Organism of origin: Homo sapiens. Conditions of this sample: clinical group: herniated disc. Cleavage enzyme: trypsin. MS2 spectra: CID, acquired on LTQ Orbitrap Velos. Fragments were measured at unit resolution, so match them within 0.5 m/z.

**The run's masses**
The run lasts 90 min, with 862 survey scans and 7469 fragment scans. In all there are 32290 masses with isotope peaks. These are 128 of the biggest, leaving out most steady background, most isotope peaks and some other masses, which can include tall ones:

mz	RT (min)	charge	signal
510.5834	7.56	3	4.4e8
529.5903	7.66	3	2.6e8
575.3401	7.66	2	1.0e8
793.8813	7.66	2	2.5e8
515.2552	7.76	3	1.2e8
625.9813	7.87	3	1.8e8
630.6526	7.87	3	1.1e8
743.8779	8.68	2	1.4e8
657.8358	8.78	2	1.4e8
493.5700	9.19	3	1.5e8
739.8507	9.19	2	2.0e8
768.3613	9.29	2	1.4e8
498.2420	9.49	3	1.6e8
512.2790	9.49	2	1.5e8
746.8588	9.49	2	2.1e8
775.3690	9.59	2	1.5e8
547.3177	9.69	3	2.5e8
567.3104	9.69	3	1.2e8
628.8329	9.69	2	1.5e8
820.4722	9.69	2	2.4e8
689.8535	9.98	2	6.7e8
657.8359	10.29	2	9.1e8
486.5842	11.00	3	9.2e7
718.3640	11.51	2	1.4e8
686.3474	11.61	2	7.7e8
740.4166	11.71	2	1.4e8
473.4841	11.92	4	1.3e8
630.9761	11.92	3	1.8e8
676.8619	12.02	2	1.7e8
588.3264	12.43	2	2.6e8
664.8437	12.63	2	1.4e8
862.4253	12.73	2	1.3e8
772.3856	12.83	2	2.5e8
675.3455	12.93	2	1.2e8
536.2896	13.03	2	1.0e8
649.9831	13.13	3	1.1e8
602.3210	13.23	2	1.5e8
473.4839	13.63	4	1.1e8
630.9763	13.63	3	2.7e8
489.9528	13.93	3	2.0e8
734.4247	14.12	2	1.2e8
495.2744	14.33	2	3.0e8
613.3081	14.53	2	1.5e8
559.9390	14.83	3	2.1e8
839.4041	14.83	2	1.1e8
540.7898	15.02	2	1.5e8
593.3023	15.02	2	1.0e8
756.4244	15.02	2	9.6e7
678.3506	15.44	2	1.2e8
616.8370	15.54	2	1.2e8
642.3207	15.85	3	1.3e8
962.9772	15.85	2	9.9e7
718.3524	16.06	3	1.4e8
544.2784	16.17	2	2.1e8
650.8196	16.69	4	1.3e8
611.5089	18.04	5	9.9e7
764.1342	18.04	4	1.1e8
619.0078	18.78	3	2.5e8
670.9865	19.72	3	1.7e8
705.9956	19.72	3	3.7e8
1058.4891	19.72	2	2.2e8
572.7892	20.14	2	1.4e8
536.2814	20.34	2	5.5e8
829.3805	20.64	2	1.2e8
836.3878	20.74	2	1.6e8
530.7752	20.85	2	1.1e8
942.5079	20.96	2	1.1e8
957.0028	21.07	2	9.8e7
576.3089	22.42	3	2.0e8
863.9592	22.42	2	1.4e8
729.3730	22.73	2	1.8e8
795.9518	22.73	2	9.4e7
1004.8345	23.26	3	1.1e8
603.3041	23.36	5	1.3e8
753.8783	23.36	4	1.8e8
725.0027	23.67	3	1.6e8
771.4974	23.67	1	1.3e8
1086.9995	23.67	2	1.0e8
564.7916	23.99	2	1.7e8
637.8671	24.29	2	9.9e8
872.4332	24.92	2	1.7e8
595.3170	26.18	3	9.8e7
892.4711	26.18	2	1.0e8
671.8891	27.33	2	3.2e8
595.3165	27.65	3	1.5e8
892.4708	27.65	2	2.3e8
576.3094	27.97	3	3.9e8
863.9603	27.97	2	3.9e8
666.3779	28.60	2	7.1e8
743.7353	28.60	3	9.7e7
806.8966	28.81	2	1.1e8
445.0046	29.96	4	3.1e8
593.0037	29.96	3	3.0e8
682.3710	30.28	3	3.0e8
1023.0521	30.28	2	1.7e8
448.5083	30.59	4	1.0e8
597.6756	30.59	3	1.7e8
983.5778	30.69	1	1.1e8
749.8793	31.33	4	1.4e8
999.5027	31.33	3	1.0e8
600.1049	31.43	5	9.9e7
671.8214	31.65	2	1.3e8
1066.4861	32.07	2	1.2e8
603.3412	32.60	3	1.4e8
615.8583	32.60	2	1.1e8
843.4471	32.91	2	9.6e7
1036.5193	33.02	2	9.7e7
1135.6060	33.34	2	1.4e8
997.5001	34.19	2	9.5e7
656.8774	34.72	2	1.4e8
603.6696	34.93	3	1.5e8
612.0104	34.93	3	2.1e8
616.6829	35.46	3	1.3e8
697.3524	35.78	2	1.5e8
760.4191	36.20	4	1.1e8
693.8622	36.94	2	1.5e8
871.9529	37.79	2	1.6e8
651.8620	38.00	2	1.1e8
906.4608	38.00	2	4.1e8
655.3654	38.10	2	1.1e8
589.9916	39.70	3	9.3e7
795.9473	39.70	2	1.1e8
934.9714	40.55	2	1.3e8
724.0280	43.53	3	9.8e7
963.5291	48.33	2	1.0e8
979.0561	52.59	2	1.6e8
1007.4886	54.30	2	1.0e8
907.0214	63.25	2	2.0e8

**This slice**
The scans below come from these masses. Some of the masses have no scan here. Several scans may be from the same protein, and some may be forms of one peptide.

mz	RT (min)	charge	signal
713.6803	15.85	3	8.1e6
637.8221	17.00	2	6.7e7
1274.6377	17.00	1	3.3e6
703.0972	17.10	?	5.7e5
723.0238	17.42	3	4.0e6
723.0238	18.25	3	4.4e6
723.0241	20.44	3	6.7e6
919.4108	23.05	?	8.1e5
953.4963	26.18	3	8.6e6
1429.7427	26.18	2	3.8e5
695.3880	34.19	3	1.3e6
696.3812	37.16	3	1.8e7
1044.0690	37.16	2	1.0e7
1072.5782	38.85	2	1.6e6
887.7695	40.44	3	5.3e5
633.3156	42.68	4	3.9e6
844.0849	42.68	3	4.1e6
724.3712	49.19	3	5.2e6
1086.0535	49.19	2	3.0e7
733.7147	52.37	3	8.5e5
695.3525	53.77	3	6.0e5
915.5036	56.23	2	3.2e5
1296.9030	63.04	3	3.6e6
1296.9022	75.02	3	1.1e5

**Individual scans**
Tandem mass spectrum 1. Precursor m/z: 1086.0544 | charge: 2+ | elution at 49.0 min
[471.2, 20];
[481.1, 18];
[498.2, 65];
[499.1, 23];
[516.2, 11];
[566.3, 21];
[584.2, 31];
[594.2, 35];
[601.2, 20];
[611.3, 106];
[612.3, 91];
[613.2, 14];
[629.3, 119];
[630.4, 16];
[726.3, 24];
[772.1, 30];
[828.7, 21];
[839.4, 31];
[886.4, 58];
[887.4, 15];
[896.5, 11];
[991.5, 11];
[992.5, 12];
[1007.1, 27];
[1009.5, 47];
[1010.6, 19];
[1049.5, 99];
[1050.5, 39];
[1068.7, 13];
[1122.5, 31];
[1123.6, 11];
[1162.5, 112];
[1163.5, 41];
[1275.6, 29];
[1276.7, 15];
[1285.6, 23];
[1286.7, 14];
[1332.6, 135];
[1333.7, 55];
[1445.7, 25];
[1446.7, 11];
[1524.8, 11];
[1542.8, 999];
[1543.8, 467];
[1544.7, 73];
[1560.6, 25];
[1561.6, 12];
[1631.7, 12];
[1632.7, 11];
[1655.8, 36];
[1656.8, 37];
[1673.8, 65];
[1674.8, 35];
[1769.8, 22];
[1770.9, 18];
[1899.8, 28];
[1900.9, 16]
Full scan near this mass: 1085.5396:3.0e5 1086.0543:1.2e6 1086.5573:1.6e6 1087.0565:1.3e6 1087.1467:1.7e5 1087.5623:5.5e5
Match: SAGWNIPIGLLYC[+57.0215]DLPEPR - near certain, 99%
Annotation: 1542.8 y13 | 1543.8 y13 M+1 | 1332.6 y11 | 629.3 b6 | 1162.5 y9 | 611.3 y5 or b6-H2O | 1049.5 y8 | 1673.8 b15 | 886.4 y7 | 1333.7 y11 M+1 | 1009.5 b10 | 1163.5 y9 M+1 | 1050.5 y8 M+1 | 594.2 y5-NH3 | 1674.8 b15 M+1 | 1122.5 b11 | 839.4 b8 | 772.1 y13^2 | 1275.6 y10 | 1899.8 b17 | 1007.1 y17^2 | 1560.6 b14 | 1285.6 b12 | 1769.8 y15 | 828.7 y14^2 | 1010.6 b10 M+1 | 1770.9 b16 | 630.4 b6 M+1 | 1900.9 b17 M+1 | 887.4 y7 M+1 | 1276.7 y10 M+1 | 1286.7 b12 M+1 | 992.5 b10-NH3 | 1561.6 b14 M+1 | 991.5 b10-H2O | 1524.8 y13-H2O | 516.2 b5 | 1123.6 b11 M+1

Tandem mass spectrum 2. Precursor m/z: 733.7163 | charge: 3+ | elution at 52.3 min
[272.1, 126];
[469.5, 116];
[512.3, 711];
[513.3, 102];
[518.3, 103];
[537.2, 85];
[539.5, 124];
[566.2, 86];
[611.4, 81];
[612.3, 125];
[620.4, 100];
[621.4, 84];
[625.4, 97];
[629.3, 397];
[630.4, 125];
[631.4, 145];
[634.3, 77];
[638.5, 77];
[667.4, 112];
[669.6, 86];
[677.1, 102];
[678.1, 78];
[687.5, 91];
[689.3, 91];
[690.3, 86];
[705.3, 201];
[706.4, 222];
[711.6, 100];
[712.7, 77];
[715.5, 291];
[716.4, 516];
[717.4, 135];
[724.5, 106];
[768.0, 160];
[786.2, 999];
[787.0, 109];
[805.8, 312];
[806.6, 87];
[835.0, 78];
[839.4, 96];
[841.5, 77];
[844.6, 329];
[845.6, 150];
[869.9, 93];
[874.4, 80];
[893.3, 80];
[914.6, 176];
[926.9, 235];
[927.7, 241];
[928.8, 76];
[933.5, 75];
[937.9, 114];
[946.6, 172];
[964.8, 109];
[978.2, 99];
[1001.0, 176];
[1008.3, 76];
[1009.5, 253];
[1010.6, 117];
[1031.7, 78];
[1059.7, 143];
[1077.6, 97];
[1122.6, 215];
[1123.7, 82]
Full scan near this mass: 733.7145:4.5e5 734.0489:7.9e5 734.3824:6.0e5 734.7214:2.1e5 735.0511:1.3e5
Match: no confident match

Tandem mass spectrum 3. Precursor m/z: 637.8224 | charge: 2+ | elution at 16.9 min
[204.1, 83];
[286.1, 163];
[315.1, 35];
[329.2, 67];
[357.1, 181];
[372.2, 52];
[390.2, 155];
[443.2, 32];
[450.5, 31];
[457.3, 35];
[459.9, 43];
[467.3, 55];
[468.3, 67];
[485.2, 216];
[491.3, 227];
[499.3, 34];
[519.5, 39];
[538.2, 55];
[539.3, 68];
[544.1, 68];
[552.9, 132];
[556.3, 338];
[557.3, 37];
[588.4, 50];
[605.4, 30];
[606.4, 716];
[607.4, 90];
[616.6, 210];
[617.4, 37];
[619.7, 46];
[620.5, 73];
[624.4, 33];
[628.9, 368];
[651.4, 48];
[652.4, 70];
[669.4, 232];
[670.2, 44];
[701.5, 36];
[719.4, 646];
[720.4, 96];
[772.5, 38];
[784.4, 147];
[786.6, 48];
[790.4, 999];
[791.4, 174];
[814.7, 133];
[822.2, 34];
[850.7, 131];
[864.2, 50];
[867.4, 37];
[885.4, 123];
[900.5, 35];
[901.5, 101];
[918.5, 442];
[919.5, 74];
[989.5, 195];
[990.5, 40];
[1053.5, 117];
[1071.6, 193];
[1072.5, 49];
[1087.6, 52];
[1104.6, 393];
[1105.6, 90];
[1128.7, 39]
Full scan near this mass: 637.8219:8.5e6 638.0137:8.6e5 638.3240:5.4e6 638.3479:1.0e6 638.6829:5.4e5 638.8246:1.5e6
Match: GDLAQAEEASRK - very likely, 90%; alternatively GLDAQAEEASRK - long shot, 10%
These differ by one swap of neighbours.
Annotation (top candidate): 790.4 y7 | 719.4 y6 | 918.5 y8 | 628.9 parent-H2O^2 | 556.3 b6 | 485.2 b5 | 989.5 y9 | 357.1 b4 | 791.4 y7 M+1 | 286.1 b3 | 390.2 y3 | 885.4 b9 | 901.5 y8-NH3 | 720.4 y6 M+1 | 919.5 y8 M+1 | 539.3 b6-NH3 | 468.3 b5-NH3 | 329.2 a4 | 467.3 b5-H2O | 372.2 y3-H2O | 459.9 y8^2 | 990.5 y9 M+1 | 1128.7 b11 | 772.5 y7-H2O | 867.4 b9-H2O | 557.3 b6 M+1 | 701.5 y6-H2O | 457.3 a5 | 900.5 y8-H2O | 443.2 y4-H2O

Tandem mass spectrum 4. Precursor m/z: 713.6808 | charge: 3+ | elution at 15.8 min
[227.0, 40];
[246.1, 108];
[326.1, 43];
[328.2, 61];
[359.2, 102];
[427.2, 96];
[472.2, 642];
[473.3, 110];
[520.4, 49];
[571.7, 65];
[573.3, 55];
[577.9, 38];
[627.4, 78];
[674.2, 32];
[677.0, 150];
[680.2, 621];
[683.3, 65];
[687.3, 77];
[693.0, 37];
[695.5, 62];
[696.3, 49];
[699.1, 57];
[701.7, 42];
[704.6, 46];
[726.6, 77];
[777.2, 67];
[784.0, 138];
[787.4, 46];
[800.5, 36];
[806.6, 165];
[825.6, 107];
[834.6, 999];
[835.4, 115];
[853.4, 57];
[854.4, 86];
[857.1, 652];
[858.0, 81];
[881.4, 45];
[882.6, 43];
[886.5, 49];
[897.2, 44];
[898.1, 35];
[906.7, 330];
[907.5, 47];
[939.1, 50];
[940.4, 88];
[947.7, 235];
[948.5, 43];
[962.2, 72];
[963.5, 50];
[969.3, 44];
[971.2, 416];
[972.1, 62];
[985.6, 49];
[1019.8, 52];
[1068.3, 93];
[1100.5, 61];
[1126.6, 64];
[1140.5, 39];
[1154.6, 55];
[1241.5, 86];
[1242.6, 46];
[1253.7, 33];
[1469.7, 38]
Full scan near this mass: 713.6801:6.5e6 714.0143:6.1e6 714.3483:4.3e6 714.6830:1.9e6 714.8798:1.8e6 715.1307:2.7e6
Match: TPEVTC[+57.0215]VVVDVSHEDPEVK - near certain, 99%
Annotation: 834.6 b15^2 | 857.1 y15^2 | 472.2 y4 | 680.2 y18^3 | 971.2 y17^2 | 906.7 y16^2 | 947.7 b17^2 | 806.6 y14^2 | 677.0 y12^2 | 473.3 y4 M+1 | 246.1 y2 | 825.6 b15-H2O^2 | 359.2 y6^2 | 427.2 b4 | 940.4 y8 | 627.4 y11^2 | 726.6 y13^2 | 1100.5 b10 | 328.2 b3 | 853.4 y7 | 1154.6 y10 | 1019.8 y18^2 | 985.6 b9 | 520.4 y9^2 | 886.5 b8 | 787.4 b7 | 577.9 y10^2 | 1253.7 y11

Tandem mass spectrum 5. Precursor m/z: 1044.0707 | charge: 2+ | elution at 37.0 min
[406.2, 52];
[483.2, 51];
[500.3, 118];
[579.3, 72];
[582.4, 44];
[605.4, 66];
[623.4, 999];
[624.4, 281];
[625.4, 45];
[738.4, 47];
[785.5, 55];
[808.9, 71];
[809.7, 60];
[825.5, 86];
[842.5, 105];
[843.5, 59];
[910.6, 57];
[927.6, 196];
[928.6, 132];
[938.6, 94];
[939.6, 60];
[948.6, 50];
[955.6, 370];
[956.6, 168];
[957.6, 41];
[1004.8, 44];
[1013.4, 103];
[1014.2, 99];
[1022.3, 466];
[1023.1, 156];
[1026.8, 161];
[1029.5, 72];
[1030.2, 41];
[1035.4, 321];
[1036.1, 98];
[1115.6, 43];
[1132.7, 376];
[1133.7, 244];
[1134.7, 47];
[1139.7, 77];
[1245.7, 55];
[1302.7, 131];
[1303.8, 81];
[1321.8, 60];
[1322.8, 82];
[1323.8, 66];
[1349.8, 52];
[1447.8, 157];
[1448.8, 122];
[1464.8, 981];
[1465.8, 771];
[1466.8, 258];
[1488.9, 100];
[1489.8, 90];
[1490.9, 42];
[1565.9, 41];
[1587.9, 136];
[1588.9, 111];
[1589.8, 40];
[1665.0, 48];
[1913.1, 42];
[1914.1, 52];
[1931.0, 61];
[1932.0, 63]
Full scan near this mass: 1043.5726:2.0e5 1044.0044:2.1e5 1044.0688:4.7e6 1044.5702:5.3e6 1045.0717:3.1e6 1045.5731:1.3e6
Match: RITEVWGIPSPIDTVFTR - near certain, 99%
Annotation: 623.4 y5 | 1464.8 b13 | 1465.8 b13 M+1 | 1132.7 y10 | 955.6 b8 | 1035.4 parent-H2O^2 | 624.4 y5 M+1 | 1133.7 y10 M+1 | 927.6 a8 | 956.6 b8 M+1 | 1447.8 b13-NH3 | 1587.9 y14 | 1302.7 y12 | 1448.8 b13-NH3 M+1 | 500.3 b4 | 1588.9 y14 M+1 | 842.5 b7 | 1488.9 y13 | 938.6 b8-NH3 | 1489.8 y13 M+1 | 825.5 b7-NH3 | 1303.8 y12 M+1 | 1139.7 b10 | 605.4 y5-H2O | 1932.0 y17 M+1 | 1931.0 y17 | 1321.8 a12 | 939.6 b8-NH3 M+1 | 843.5 b7 M+1 | 1245.7 y11 | 785.5 b6 | 406.2 y3-NH3 | 1349.8 b12 | 483.2 b4-NH3 | 948.6 y8 | 1665.0 b15 | 738.4 y6 | 582.4 b5-NH3 | 1115.6 y10-NH3 | 1565.9 b14

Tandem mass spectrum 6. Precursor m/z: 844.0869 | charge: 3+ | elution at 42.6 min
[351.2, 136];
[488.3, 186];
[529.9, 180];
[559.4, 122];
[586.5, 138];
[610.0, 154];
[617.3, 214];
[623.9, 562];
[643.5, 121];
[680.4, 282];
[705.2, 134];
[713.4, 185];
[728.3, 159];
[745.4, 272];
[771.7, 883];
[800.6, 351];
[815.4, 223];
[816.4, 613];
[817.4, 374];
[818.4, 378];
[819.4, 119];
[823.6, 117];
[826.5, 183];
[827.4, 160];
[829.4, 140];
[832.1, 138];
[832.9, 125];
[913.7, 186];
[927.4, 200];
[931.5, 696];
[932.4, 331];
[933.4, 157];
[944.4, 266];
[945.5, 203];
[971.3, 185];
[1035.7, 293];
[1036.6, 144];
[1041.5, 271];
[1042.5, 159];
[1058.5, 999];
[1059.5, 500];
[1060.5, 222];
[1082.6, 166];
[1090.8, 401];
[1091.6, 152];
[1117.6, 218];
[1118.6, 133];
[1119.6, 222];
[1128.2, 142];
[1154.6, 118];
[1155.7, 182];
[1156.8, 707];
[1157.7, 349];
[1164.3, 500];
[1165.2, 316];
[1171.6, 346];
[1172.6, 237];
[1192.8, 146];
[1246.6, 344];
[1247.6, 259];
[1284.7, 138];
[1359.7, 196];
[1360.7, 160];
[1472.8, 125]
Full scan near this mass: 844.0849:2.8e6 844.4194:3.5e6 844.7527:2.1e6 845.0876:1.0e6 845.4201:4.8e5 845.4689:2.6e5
Match: SMGGKEDLIWELLNQAQEHFGK - near certain, 99%
Annotation: 1058.5 y9 | 771.7 y20^3 | 1156.8 y20^2 | 931.5 b9 | 816.4 y7 | 623.9 b11^2 | 1164.3 b20^2 | 1059.5 y9 M+1 | 1090.8 b19^2 | 818.4 b8 | 817.4 y7 M+1 | 800.6 y13^2 | 1171.6 y10 | 1246.6 b11 | 932.4 b9 M+1 | 1035.7 y17^2 | 680.4 b12^2 | 745.4 y6 | 1041.5 y9-NH3 | 944.4 y8 | 1247.6 b11 M+1 | 1172.6 y10 M+1 | 815.4 y21^3 | 1117.6 b10 | 617.3 y5 | 945.5 y8 M+1 | 927.4 y8-NH3 | 1359.7 b12 | 913.7 y15^2 | 488.3 y4 | 971.3 y16^2 | 529.9 y9^2 | 1360.7 b12 M+1 | 1042.5 y9-NH3 M+1 | 1192.8 b21^2 | 1128.2 y19^2 | 586.5 y10^2 | 1284.7 y11 | 351.2 y3 | 705.2 b7 | 1118.6 b10 M+1 | 1472.8 b13 | 559.4 b10^2 | 819.4 b8 M+1

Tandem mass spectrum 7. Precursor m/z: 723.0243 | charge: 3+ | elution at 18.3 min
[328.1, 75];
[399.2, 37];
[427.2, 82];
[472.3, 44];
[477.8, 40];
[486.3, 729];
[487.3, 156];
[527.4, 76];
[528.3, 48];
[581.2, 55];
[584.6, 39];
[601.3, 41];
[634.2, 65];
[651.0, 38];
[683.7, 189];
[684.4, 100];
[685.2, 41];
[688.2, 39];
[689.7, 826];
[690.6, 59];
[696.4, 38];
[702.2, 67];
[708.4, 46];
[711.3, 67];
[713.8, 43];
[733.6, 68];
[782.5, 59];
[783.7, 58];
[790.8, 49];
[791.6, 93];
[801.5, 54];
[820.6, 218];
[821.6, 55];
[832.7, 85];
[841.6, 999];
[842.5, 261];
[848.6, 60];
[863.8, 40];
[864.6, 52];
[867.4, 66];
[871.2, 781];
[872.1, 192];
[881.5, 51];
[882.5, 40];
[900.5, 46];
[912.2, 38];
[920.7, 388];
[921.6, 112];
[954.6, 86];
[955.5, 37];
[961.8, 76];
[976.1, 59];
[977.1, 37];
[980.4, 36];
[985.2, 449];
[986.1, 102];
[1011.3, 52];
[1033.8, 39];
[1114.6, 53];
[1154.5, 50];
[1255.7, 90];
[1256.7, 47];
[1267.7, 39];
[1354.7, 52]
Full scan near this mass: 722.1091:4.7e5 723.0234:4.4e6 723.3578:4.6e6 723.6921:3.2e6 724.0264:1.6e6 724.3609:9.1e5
Match: unidentified

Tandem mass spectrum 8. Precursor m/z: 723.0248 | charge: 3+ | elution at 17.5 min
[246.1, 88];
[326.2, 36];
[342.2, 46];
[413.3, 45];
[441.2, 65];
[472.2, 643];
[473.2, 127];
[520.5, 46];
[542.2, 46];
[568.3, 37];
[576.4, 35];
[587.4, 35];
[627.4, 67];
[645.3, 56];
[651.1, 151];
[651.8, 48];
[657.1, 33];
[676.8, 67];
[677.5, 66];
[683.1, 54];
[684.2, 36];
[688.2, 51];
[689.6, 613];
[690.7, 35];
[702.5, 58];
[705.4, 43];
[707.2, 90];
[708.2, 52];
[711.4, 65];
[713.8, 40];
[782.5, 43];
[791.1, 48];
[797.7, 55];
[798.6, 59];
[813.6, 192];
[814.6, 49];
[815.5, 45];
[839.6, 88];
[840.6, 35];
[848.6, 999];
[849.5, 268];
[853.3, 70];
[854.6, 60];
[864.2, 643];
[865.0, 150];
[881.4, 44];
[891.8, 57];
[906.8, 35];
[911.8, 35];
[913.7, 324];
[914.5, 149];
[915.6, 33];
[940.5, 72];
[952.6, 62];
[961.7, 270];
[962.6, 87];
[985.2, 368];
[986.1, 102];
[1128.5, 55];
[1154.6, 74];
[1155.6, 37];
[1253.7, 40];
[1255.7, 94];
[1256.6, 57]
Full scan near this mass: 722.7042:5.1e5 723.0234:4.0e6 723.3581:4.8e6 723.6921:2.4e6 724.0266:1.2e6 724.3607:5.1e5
Match: no reliable match

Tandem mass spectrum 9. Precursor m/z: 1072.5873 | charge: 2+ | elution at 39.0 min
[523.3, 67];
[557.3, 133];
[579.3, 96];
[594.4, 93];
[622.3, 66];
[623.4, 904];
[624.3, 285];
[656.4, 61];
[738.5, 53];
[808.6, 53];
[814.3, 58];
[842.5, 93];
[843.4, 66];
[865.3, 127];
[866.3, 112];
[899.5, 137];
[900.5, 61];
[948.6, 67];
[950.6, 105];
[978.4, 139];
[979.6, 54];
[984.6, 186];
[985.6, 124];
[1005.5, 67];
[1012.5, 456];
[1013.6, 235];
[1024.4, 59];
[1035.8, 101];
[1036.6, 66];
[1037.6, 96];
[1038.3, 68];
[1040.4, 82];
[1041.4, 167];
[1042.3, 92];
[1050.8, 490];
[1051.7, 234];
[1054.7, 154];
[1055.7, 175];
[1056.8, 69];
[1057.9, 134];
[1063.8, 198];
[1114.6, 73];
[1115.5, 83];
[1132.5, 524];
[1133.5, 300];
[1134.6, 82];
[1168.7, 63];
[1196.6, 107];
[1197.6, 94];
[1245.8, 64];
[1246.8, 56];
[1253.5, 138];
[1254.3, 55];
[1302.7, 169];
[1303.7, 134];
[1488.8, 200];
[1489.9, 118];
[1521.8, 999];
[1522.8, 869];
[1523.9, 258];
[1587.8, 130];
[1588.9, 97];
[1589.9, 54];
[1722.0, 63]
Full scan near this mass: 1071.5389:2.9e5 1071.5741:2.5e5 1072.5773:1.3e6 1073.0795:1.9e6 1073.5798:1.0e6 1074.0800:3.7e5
Against scan 5, this peptide measures about 57.03 Da heavier. The peaks in common include scan 5's y5, y6, y8, y10, y11, y12, y13 and y14. Shifted by that mass: scan 5's b4 to 557.3, b6 to 842.5, b7 to 899.5, b8 to 1012.5, b10 to 1196.6.
Match: [+57.0215]-RITEVWGIPSPIDTVFTR - toss-up, 50%; alternatively RITE[+57.0215]VWGIPSPIDTVFTR - long shot, 10%
Localization is not certain.
Annotation (top candidate): 1521.8 b13 | 623.4 y5 | 1522.8 b13 M+1 | 1132.5 y10 | 1012.5 b8 | 1133.5 y10 M+1 | 624.3 y5 M+1 | 1013.6 b8 M+1 | 1488.8 y13 | 1063.8 parent-H2O^2 | 984.6 a8 | 1302.7 y12 | 899.5 b7 | 1303.7 y12 M+1 | 557.3 b4 | 1587.8 y14 | 1489.9 y13 M+1 | 1196.6 b10 | 1588.9 y14 M+1 | 1197.6 b10 M+1 | 842.5 b6 | 1115.5 y10-NH3 | 1114.6 y10-H2O | 948.6 y8 | 1245.8 y11 | 1168.7 a10 | 1722.0 b15 | 900.5 b7 M+1 | 656.4 b5 | 1246.8 y11 M+1 | 738.5 y6

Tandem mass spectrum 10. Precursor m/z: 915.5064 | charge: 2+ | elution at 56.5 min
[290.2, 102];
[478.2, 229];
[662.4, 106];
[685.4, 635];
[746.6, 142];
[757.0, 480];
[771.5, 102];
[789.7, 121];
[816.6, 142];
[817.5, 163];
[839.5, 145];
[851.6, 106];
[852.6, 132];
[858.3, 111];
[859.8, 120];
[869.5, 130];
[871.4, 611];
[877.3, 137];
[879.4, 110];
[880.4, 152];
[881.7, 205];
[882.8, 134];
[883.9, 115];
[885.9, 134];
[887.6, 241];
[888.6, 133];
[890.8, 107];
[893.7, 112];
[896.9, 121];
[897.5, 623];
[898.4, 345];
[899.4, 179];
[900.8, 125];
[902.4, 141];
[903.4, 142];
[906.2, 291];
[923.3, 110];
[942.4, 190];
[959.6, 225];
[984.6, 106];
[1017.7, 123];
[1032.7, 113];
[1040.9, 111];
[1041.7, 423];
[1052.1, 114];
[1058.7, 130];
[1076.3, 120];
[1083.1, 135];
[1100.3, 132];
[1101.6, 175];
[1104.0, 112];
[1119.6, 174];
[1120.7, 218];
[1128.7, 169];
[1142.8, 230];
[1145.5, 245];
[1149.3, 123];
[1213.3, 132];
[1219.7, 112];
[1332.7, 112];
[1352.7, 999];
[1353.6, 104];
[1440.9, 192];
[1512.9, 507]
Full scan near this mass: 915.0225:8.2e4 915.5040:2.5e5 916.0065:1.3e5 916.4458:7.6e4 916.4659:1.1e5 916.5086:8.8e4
Match: [+57.0215]-FIC[+57.0215]PLTGLWPINTLK - likely, 65%
Annotation: 1352.7 y12 | 685.4 y6 | 871.4 y7 | 1512.9 y13 | 757.0 y13^2 | 1041.7 y9 | 1145.5 b9 | 1142.8 y10 | 478.2 b3 | 959.6 b8 | 984.6 y8 | 1353.6 y12 M+1 | 290.2 a2 | 771.5 b6-H2O

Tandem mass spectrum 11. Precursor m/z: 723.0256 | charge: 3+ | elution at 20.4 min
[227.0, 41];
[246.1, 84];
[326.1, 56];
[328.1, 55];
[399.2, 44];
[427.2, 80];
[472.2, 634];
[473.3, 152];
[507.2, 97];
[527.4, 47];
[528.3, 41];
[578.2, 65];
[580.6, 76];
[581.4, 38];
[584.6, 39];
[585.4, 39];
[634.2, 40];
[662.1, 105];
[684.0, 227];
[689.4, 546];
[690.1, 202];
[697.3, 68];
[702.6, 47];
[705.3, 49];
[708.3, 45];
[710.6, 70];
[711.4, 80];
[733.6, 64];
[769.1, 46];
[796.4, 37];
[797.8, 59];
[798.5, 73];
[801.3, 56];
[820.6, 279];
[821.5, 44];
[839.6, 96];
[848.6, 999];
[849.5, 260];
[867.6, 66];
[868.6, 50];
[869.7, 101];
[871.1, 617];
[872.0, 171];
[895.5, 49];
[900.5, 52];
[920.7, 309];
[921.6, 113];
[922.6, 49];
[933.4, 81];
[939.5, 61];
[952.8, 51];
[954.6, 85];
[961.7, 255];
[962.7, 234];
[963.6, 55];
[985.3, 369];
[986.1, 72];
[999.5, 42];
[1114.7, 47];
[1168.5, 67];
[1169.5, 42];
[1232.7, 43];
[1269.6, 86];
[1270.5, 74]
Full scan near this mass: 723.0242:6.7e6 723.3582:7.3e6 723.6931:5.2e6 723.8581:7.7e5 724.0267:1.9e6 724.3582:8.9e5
Match: not identified

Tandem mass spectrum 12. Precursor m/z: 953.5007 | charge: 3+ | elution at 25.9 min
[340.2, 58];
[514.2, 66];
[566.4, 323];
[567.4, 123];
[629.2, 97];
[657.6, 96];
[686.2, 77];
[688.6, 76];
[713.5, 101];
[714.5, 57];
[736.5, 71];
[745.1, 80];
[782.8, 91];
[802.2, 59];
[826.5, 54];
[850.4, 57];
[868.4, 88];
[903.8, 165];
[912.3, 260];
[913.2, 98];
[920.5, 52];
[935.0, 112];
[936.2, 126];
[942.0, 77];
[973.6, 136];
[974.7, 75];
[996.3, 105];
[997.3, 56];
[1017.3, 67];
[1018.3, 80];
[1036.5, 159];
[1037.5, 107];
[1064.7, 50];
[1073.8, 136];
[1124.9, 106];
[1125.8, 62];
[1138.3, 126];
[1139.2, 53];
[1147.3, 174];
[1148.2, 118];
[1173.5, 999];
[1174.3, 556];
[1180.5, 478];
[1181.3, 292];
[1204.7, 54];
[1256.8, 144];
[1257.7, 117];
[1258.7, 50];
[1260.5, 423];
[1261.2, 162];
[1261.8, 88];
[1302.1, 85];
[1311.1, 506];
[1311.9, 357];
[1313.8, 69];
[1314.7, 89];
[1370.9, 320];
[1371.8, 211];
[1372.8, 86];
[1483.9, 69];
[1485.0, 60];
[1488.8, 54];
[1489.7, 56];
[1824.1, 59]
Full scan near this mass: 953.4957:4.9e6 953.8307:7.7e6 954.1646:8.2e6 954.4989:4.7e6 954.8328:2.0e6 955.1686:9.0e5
Match: THTC[+71.0371]PPC[+57.0215]PAPELLGGPSVFLFPPKPK - very likely, 90%
Annotation: 1173.5 y22^2 | 1311.1 y24^2 | 1260.5 y23^2 | 566.4 y5 | 1370.9 y13 | 912.3 y17^2 | 1371.8 y13 M+1 | 1147.3 b21^2 | 1036.5 b9 | 1256.8 y11 | 973.6 y8 | 1073.8 b20^2 | 1138.3 b21-H2O^2 | 1257.7 y11 M+1 | 1037.5 b9 M+1 | 1124.9 y21^2 | 996.3 y19^2 | 713.5 y6 | 629.2 y11^2 | 657.6 y12^2 | 782.8 y22^3 | 868.4 b7 | 745.1 b13^2 | 686.2 y13^2 | 688.6 b12^2 | 974.7 y8 M+1 | 1483.9 y14 | 1313.8 y12 | 1017.3 b19^2 | 514.2 b4 | 1485.0 y14 M+1 | 802.2 b15^2 | 340.2 b3 | 714.5 y6 M+1 | 1489.7 b13 M+1 | 826.5 y7 | 1488.8 b13 | 1064.7 b20-H2O^2

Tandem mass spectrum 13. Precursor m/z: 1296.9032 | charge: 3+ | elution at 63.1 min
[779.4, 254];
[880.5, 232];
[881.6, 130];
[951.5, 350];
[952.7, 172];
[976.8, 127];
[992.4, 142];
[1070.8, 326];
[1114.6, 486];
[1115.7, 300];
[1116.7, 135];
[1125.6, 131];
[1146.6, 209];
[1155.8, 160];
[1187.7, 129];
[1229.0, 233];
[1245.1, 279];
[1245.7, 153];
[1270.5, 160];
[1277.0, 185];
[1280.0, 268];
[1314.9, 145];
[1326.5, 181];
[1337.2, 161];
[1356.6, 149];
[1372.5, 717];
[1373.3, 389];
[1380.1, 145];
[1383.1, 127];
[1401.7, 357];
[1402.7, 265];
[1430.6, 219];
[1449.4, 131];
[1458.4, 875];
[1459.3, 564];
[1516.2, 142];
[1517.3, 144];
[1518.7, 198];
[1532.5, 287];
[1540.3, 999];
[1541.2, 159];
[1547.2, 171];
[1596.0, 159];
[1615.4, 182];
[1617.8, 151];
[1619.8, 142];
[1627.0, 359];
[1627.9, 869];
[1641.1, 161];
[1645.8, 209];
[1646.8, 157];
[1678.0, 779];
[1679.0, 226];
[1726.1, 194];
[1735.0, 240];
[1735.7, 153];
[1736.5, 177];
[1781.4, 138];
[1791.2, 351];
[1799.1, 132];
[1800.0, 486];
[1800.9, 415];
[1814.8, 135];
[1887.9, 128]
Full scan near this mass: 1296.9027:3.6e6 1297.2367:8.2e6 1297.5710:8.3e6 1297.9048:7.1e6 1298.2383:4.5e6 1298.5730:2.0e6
Match: unknown

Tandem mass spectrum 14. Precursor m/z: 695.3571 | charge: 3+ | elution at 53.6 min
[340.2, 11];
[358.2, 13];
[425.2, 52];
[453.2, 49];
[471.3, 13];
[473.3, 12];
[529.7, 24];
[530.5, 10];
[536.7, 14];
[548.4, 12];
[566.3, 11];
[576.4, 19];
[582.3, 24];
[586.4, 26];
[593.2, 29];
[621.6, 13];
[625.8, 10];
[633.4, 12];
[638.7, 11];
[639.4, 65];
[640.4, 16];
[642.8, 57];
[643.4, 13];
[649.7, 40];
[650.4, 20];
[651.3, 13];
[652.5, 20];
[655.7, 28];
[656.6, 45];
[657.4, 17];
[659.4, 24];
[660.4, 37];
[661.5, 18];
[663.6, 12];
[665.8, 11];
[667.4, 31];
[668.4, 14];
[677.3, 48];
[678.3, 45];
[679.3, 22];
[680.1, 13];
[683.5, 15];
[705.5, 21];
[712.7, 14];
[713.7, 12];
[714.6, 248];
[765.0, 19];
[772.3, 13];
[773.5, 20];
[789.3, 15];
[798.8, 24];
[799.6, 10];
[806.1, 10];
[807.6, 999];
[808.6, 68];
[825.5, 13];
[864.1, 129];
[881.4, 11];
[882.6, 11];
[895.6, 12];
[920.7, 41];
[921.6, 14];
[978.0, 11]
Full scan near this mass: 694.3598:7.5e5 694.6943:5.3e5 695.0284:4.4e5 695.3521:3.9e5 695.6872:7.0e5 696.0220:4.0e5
Match: EDLIWELLNQAQE[+14.0157]HFGK - toss-up, 55%; alternatively EDLIWE[+14.0157]LLNQAQEHFGK - long shot, 30%
Localization is not certain.
Annotation (top candidate): 807.6 y13^2 | 714.6 y12^2 | 864.1 y14^2 | 639.4 b5-H2O | 453.2 b4-H2O | 920.7 y15^2 | 593.2 y10^2 | 640.4 b5-H2O M+1

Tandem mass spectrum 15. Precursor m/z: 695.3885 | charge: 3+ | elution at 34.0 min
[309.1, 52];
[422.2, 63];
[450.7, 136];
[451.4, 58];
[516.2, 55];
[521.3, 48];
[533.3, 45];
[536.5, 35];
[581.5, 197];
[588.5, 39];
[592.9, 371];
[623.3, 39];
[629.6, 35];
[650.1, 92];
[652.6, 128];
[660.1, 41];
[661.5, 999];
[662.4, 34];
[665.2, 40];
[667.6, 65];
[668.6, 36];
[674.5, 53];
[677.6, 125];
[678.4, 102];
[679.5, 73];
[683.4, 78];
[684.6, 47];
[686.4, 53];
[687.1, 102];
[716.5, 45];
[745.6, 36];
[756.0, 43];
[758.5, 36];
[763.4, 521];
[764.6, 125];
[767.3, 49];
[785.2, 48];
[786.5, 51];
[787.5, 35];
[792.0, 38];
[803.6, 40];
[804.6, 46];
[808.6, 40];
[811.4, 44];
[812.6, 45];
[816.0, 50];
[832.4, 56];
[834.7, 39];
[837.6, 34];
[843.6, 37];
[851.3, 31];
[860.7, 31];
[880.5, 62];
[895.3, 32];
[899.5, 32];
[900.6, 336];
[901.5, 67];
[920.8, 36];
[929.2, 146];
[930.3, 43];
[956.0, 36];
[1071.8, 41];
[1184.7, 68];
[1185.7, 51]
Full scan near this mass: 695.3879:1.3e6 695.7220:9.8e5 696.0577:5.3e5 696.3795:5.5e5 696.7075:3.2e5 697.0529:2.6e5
Match: [+57.0215]-NHLVEIPPNLPSSLVELR - toss-up, 45%; alternatively NH[+57.0215]LVEIPPNLPSSLVELR - long shot, 30%
Localization is not certain.
Annotation (top candidate): 661.5 y12^2 | 763.4 b6 | 592.9 b10^2 | 900.6 y8 | 450.7 y8^2 | 652.6 y12-H2O^2 | 764.6 b6 M+1 | 1184.7 b10 | 901.5 y8 M+1 | 422.2 b3 | 309.1 b2 | 1185.7 b10 M+1 | 786.5 y7-NH3 | 521.3 b4 | 716.5 y6 | 803.6 y7 | 834.7 b15^2 | 536.5 b9^2

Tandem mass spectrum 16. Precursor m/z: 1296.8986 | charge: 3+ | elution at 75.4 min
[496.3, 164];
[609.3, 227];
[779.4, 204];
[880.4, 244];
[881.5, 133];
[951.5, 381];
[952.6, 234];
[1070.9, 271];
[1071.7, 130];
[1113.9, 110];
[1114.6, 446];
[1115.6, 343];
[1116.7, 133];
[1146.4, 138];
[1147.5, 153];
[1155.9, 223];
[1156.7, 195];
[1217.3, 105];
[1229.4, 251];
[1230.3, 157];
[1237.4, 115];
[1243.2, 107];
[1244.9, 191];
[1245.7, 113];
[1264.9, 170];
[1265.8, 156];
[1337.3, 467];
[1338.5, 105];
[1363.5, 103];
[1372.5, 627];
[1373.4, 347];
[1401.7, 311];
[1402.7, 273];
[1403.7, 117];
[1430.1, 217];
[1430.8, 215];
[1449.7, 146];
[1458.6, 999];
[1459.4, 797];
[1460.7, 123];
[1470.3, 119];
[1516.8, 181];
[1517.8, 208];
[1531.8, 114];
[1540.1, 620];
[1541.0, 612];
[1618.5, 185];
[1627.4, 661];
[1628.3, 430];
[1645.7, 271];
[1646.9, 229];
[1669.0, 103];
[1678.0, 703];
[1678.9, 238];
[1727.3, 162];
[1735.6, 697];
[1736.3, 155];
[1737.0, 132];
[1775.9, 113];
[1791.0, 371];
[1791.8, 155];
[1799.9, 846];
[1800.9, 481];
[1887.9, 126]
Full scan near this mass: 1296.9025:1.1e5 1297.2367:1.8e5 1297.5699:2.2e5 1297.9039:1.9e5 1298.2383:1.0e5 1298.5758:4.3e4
Match: YQE[+14.0157]DTC[+57.0215]YGDAGSAFAVHDLEEDTWYATGILSFDK - toss-up, 60%; alternatively YQED[+14.0157]TC[+57.0215]YGDAGSAFAVHDLEEDTWYATGILSFDK - long shot, 20%
Localization is not certain.
Annotation (top candidate): 1458.6 y27^2 | 1372.5 y25^2 | 1540.1 y28^2 | 1114.6 y10 | 951.5 y9 | 1115.6 y10 M+1 | 1401.7 y12 | 1402.7 y12 M+1 | 1645.7 y14 | 1070.9 y18^2 | 1229.4 y21^2 | 880.4 y8 | 952.6 y9 M+1 | 1646.9 y14 M+1 | 609.3 y5 | 1155.9 y20^2 | 1430.1 y26^2 | 1517.8 y13 M+1 | 779.4 y7 | 1244.9 b22^2 | 1516.8 y13 | 1264.9 y22^2 | 496.3 y4 | 1146.4 b9 | 881.5 y8 M+1 | 1887.9 y16 | 1460.7 b25-H2O^2 | 1217.3 b10

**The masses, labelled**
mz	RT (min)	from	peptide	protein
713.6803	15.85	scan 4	TPEVTC[+57.0215]VVVDVSHEDPEVK	Immunoglobulin gamma-1 heavy chain (P0DOX5) (or a close relative)
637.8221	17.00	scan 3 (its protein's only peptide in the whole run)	GDLAQAEEASRK	PRRT1B (rests on one peptide)
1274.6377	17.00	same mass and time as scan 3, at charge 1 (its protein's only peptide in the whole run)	GDLAQAEEASRK	PRRT1B (rests on one peptide)
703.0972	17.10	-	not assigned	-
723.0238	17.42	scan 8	not assigned	-
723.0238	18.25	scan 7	not assigned	-
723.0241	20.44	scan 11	not assigned	-
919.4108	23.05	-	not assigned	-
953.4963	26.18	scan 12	THTC[+71.0371]PPC[+57.0215]PAPELLGGPSVFLFPPKPK	Immunoglobulin gamma-1 heavy chain (P0DOX5) (or a close relative)
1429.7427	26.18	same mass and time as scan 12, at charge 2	THTC[+71.0371]PPC[+57.0215]PAPELLGGPSVFLFPPKPK	Immunoglobulin gamma-1 heavy chain (P0DOX5) (or a close relative)
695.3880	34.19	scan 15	[+57.0215]-NHLVEIPPNLPSSLVELR (only a guess)	BGN, if the peptide is right
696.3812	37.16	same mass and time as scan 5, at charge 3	RITEVWGIPSPIDTVFTR	PRG4
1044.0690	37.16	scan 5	RITEVWGIPSPIDTVFTR	PRG4
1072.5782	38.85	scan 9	[+57.0215]-RITEVWGIPSPIDTVFTR (uncertain)	PRG4, if the peptide is right
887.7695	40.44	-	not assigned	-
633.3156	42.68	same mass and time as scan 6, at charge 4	SMGGKEDLIWELLNQAQEHFGK	TF
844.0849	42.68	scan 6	SMGGKEDLIWELLNQAQEHFGK	TF
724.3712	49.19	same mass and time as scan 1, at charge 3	SAGWNIPIGLLYC[+57.0215]DLPEPR	TF
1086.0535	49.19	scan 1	SAGWNIPIGLLYC[+57.0215]DLPEPR	TF
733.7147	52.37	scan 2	not assigned	-
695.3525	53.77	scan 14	EDLIWELLNQAQE[+14.0157]HFGK (uncertain)	TF, if the peptide is right
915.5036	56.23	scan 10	[+57.0215]-FIC[+57.0215]PLTGLWPINTLK (uncertain)	APOH, if the peptide is right
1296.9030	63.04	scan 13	not assigned	-
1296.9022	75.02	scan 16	YQE[+14.0157]DTC[+57.0215]YGDAGSAFAVHDLEEDTWYATGILSFDK (site uncertain)	HP

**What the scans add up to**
- Scans 1 and 6: 2 peptides of Serotransferrin (TF, P02787). These scans cover residues 144-162 and 274-295 of its 698 residues. Scan 14 may belong here too.
- Scans 4 and 12: 2 peptides of Immunoglobulin gamma-1 heavy chain (P0DOX5). These scans cover residues 225-250 and 258-276 of its 449 residues. Each could also come from a close relative.